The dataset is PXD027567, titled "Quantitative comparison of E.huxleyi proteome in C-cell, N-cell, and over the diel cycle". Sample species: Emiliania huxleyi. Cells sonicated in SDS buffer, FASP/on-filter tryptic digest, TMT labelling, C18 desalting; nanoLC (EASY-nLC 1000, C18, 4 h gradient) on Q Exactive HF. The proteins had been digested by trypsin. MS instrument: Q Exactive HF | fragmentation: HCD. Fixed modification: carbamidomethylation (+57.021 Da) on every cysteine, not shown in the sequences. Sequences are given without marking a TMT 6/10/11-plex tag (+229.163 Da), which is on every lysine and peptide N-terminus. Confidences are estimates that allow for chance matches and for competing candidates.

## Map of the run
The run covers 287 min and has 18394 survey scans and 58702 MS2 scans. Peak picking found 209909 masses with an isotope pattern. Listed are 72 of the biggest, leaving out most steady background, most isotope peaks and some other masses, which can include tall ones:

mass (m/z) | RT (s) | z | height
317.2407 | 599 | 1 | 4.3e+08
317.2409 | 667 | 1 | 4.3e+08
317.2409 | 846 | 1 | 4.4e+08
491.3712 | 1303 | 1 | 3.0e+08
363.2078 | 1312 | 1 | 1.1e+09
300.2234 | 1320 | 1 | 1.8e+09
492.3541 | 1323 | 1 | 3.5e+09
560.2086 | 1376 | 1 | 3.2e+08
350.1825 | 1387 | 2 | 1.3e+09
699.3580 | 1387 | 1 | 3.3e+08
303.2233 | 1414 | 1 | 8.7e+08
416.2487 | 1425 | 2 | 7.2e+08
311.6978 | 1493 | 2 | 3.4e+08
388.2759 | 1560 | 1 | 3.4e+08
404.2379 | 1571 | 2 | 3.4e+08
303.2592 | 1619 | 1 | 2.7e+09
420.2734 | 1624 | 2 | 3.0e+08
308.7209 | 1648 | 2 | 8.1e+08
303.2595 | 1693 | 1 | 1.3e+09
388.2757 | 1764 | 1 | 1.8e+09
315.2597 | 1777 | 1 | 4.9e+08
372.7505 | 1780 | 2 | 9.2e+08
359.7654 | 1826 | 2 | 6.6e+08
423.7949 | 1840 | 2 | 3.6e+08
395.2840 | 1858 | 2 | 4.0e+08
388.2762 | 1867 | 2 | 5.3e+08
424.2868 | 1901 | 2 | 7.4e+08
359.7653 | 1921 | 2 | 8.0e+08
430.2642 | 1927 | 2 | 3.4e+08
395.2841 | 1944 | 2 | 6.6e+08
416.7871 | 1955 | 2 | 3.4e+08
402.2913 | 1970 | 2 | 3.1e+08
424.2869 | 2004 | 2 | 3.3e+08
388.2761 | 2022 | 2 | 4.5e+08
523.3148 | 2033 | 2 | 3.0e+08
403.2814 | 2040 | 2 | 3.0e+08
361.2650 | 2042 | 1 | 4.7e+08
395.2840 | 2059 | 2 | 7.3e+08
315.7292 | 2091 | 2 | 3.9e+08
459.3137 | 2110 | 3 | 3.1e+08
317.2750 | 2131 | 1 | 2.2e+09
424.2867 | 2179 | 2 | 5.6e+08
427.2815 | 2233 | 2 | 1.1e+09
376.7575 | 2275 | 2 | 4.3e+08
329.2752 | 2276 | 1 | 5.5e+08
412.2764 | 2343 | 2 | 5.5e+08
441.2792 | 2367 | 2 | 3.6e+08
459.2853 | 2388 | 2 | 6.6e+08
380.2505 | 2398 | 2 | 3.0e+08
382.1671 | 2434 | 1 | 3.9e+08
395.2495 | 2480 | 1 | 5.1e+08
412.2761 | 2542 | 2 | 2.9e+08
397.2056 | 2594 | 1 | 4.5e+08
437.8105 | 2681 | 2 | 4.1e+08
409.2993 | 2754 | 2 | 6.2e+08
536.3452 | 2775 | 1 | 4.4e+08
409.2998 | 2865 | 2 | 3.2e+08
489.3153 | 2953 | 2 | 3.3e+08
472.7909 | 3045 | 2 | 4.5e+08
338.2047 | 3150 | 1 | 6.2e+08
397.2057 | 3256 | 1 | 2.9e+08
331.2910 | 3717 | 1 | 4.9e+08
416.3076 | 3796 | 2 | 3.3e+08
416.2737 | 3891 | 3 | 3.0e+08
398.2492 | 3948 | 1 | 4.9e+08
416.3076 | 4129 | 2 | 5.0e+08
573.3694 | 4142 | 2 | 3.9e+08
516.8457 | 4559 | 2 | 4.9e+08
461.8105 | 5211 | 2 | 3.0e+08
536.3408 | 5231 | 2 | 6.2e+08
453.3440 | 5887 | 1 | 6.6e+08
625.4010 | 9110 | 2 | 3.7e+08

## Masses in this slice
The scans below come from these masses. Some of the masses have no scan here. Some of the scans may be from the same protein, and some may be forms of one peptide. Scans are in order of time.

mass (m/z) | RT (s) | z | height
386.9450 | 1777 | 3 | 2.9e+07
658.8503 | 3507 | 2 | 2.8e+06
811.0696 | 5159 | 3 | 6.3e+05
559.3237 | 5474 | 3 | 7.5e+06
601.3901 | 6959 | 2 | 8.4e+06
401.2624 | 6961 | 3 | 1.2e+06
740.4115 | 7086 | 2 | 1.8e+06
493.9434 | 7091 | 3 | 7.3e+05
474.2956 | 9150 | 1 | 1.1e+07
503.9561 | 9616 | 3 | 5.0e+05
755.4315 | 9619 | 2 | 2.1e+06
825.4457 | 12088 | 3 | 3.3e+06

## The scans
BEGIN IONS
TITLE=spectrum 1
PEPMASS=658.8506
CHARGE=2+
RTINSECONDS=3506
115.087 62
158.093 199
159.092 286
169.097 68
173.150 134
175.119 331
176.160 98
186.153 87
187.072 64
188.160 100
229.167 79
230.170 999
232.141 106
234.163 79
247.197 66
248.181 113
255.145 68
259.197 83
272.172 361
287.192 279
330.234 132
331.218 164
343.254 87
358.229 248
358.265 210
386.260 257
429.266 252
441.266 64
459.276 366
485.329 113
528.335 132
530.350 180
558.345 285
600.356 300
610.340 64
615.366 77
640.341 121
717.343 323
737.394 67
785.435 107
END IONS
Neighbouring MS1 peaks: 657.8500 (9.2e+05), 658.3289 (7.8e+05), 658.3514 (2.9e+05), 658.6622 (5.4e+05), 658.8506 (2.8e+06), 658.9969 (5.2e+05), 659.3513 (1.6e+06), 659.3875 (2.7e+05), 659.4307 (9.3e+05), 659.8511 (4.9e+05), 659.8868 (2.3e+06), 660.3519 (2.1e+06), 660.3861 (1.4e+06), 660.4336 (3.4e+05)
Candidates:
  GVVDGQWNGR (99%)
Source protein: FAD-binding FR-type domain-containing protein (EHUX00137_LOCUS24786, A0A6V2SLS5)
Interpreted peaks: 175.119 = y1 | 232.141 = y2 | 717.343 = y6 | 287.192 = b1 | 386.260 = b2 | 485.329 = b3 | 600.356 = b4 | 785.435 = b6 | 158.093 = y1-NH3 | 259.197 = a1 | 358.265 = a2 | 159.092 = W immonium | 230.170 = whole tag

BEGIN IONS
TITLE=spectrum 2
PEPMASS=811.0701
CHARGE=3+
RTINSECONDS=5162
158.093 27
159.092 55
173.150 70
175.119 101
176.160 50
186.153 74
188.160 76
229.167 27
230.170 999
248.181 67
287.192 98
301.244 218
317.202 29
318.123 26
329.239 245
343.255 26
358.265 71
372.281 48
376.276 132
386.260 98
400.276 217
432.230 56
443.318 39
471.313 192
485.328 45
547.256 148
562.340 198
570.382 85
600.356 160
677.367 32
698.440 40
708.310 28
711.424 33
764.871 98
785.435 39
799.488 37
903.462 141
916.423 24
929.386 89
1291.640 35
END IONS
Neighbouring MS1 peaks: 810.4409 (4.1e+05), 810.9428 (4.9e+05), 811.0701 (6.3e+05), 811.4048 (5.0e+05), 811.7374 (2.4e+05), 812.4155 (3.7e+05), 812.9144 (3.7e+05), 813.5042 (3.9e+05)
Compared with scan 1, this peptide measures about 1114.50 Da heavier. Shared peaks include that scan's b1, b2, b3, b4 and b6.
Candidates:
  GVVDGQWNGRDDPEDGEK (99%)
Source protein: FAD-binding FR-type domain-containing protein (EHUX00137_LOCUS24786, A0A6V2SLS5)
Interpreted peaks: 376.276 = y1 | 562.340 = y3 | 677.367 = y4 | 903.462 = y6 | 916.423 = y14++ | 287.192 = b1 | 386.260 = b2 | 485.328 = b3 | 600.356 = b4 | 785.435 = b6 | 764.871 = b12++ | 358.265 = a2 | 159.092 = W immonium | 230.170 = whole tag

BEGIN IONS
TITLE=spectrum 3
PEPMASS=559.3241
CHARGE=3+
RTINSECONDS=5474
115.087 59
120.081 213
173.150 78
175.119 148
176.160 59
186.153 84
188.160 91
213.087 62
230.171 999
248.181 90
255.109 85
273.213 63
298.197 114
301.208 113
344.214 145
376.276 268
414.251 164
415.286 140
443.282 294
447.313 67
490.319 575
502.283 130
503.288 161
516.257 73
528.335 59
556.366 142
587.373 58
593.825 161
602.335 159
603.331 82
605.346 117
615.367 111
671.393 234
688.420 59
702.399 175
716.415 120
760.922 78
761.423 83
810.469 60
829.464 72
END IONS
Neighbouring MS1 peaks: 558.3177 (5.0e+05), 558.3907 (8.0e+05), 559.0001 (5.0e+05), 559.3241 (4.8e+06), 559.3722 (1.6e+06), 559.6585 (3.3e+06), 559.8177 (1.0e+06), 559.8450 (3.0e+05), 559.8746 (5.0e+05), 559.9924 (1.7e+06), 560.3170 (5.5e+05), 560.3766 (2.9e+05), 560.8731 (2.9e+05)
Candidates:
  GGVIDRFPDGGK (99%)
Source protein: FAD-binding FR-type domain-containing protein (EHUX00137_LOCUS24786, A0A6V2SLS5)
Interpreted peaks: 376.276 = y1 | 490.319 = y3 | 605.346 = y4 | 702.399 = y5 | 503.288 = y7++ | 344.214 = b2 | 443.282 = b3 | 556.366 = b4 | 671.393 = b5 | 414.251 = b6++ | 593.825 = b9++ | 810.469 = b6-NH3 | 415.286 = a3 | 213.087 = internal PD | 516.257 = internal DRFP | 120.081 = F immonium | 230.171 = whole tag

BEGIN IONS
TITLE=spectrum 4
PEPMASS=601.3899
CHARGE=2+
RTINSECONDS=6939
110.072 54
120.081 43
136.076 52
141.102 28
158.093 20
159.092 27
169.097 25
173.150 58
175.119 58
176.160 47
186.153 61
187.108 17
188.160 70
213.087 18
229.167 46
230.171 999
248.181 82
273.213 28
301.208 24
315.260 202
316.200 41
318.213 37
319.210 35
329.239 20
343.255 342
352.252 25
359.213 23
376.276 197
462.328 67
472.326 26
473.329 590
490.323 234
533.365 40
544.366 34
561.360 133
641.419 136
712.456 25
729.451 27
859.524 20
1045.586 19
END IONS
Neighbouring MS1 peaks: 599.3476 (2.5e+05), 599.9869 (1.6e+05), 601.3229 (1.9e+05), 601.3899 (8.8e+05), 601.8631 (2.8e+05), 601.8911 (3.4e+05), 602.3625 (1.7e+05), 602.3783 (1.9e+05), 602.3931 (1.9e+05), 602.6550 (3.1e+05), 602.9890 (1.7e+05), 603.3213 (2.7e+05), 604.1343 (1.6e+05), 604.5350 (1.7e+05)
Candidates:
  LFAPAPK (99%)
Source protein: FAD-binding FR-type domain-containing protein (EHUX00137_LOCUS24786, A0A6V2SLS5)
Interpreted peaks: 376.276 = y1 | 473.329 = y2 | 544.366 = y3 | 641.419 = y4 | 712.456 = y5 | 859.524 = y6 | 343.255 = b1 | 490.323 = b2 | 561.360 = b3 | 729.451 = b5 | 315.260 = a1 | 462.328 = a2 | 533.365 = a3 | 141.102 = internal AP-CO | 169.097 = internal AP | 120.081 = F immonium | 230.171 = whole tag

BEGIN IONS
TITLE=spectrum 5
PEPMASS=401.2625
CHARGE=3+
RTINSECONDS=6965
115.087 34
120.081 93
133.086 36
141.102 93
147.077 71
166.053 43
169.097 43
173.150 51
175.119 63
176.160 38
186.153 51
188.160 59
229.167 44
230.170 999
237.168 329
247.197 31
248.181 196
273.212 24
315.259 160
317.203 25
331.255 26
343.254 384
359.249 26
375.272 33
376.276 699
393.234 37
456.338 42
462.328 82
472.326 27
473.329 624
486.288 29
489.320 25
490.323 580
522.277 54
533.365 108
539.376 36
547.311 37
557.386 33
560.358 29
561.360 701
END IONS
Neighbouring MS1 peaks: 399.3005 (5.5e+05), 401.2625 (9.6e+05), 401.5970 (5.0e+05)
Same neutral mass as scan 4, in a different charge state and at about the same time. The peaks in common include scan 4's b1, b2, b3, y1 and y2.
Candidates:
  LFAPAPK (95%)
Source protein: FAD-binding FR-type domain-containing protein (EHUX00137_LOCUS24786, A0A6V2SLS5)
Interpreted peaks: 376.276 = y1 | 473.329 = y2 | 237.168 = y2++ | 343.254 = b1 | 490.323 = b2 | 561.360 = b3 | 359.249 = y1-NH3 | 315.259 = a1 | 462.328 = a2 | 533.365 = a3 | 141.102 = internal AP-CO | 169.097 = internal AP | 120.081 = F immonium | 230.170 = whole tag

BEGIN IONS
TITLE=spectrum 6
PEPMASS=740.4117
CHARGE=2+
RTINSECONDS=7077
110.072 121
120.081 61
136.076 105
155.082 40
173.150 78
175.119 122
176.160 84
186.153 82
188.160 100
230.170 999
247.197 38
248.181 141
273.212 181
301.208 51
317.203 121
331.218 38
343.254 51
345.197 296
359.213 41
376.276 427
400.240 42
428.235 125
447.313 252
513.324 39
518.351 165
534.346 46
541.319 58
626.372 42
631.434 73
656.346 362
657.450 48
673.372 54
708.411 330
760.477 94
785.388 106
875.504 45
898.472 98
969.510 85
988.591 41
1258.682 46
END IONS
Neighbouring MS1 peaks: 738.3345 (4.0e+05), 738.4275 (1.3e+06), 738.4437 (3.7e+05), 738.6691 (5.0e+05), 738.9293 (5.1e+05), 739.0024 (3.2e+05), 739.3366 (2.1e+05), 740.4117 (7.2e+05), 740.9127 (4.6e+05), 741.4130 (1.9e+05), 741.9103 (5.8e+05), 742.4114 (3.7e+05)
Candidates:
  DM[Oxidation]LDELAAK (99%)
Source protein: FAD-binding FR-type domain-containing protein (EHUX00137_LOCUS24786, A0A6V2SLS5)
Interpreted peaks: 376.276 = y1 | 447.313 = y2 | 518.351 = y3 | 631.434 = y4 | 760.477 = y5 | 875.504 = y6 | 988.591 = y7 | 345.197 = b1 | 428.235 = b2-CH4SO | 541.319 = b3-CH4SO | 656.346 = b4-CH4SO | 785.388 = b5-CH4SO | 898.472 = b6-CH4SO | 969.510 = b7-CH4SO | 317.203 = a1 | 708.411 = p-CH4SO++ | 230.170 = whole tag

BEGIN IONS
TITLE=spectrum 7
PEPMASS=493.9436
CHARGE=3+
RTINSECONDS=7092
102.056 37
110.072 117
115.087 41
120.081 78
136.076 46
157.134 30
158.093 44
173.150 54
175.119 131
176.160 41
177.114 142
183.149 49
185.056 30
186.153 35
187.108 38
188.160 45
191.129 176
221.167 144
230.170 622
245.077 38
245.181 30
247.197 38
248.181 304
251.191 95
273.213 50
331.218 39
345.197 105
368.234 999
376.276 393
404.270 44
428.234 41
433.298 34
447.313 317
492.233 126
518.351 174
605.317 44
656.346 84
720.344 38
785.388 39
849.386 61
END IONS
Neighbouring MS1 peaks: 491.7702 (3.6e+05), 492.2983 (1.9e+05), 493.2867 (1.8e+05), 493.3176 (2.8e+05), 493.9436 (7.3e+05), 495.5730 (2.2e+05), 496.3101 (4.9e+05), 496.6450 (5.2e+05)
The same neutral mass as scan 6, in a different charge state and at about the same time. Recurring here: that scan's b1, y1, y2 and y3.
Candidates:
  DM[Oxidation]LDELAAK (99%)
Source protein: FAD-binding FR-type domain-containing protein (EHUX00137_LOCUS24786, A0A6V2SLS5)
Interpreted peaks: 376.276 = y1 | 447.313 = y2 | 518.351 = y3 | 345.197 = b1 | 492.233 = b2 | 605.317 = b3 | 720.344 = b4 | 849.386 = b5 | 428.234 = b2-CH4SO | 656.346 = b4-CH4SO | 785.388 = b5-CH4SO | 102.056 = E immonium | 230.170 = whole tag

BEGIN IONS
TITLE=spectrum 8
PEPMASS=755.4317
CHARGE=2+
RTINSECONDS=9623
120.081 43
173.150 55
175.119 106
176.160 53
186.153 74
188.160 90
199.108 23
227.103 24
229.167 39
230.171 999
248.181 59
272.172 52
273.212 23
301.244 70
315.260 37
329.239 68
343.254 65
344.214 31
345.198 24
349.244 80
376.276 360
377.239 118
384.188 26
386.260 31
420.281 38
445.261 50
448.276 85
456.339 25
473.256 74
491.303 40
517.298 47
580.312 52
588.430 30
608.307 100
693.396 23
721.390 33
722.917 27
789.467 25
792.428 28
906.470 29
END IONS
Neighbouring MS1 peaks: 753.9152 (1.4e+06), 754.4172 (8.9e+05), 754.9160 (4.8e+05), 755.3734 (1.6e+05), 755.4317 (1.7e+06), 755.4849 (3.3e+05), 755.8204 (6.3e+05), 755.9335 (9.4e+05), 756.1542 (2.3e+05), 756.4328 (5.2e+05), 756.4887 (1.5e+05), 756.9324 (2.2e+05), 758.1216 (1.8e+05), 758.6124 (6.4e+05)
Candidates:
  FACIANLDK (99%)
Source protein: FAD-binding FR-type domain-containing protein (EHUX00137_LOCUS24786, A0A6V2SLS5)
Interpreted peaks: 376.276 = y1 | 491.303 = y2 | 789.467 = y5 | 377.239 = b1 | 448.276 = b2 | 608.307 = b3 | 721.390 = b4 | 792.428 = b5 | 906.470 = b6 | 349.244 = a1 | 420.281 = a2 | 580.312 = a3 | 693.396 = a4 | 120.081 = F immonium | 230.171 = whole tag

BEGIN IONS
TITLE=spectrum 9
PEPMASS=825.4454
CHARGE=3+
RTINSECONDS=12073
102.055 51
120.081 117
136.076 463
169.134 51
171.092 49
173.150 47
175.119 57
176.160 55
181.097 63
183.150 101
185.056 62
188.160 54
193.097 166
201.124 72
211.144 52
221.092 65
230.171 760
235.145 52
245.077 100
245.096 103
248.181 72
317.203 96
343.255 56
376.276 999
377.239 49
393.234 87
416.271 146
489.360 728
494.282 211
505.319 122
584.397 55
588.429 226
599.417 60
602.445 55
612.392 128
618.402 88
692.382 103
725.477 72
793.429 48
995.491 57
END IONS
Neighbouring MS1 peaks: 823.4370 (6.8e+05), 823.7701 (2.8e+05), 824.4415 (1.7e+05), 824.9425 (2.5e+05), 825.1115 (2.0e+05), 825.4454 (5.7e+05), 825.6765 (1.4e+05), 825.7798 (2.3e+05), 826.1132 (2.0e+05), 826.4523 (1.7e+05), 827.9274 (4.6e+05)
Candidates:
  YTPTTSDDEVGYVDLVIK at M+1 (90%)
Source protein: FAD-binding FR-type domain-containing protein (EHUX00137_LOCUS24786, A0A6V2SLS5)
Interpreted peaks: 376.276 = y1 | 489.360 = y2 | 588.429 = y3 | 393.234 = b1 | 494.282 = b2 | 692.382 = b4 | 793.429 = b5 | 995.491 = b7 | 193.097 = internal GY-CO | 221.092 = internal GY | 245.077 = internal DE | 102.055 = E immonium | 136.076 = Y immonium | 230.171 = whole tag

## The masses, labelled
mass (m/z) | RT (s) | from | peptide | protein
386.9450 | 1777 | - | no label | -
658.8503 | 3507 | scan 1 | GVVDGQWNGR | FAD-binding FR-type domain-containing protein (A0A6V2SLS5)
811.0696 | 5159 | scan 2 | GVVDGQWNGRDDPEDGEK | FAD-binding FR-type domain-containing protein (A0A6V2SLS5)
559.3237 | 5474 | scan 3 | GGVIDRFPDGGK | FAD-binding FR-type domain-containing protein (A0A6V2SLS5)
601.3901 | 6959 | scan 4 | LFAPAPK | FAD-binding FR-type domain-containing protein (A0A6V2SLS5)
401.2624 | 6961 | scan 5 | LFAPAPK | FAD-binding FR-type domain-containing protein (A0A6V2SLS5)
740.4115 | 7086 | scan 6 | DM[Oxidation]LDELAAK | FAD-binding FR-type domain-containing protein (A0A6V2SLS5)
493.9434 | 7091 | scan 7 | DM[Oxidation]LDELAAK | FAD-binding FR-type domain-containing protein (A0A6V2SLS5)
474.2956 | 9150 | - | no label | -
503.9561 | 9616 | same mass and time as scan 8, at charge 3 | FACIANLDK | FAD-binding FR-type domain-containing protein (A0A6V2SLS5)
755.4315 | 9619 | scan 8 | FACIANLDK | FAD-binding FR-type domain-containing protein (A0A6V2SLS5)
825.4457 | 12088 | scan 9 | YTPTTSDDEVGYVDLVIK at M+1 | FAD-binding FR-type domain-containing protein (A0A6V2SLS5)

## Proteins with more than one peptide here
- Scans 1, 2, 3, 4, 5, 6, 7, 8 and 9: 7 peptides of FAD-binding FR-type domain-containing protein (EHUX00137_LOCUS24786, A0A6V2SLS5). These scans cover residues 88-112, 118-135, 139-150, 238-246 and 300-308 of its 319 residues.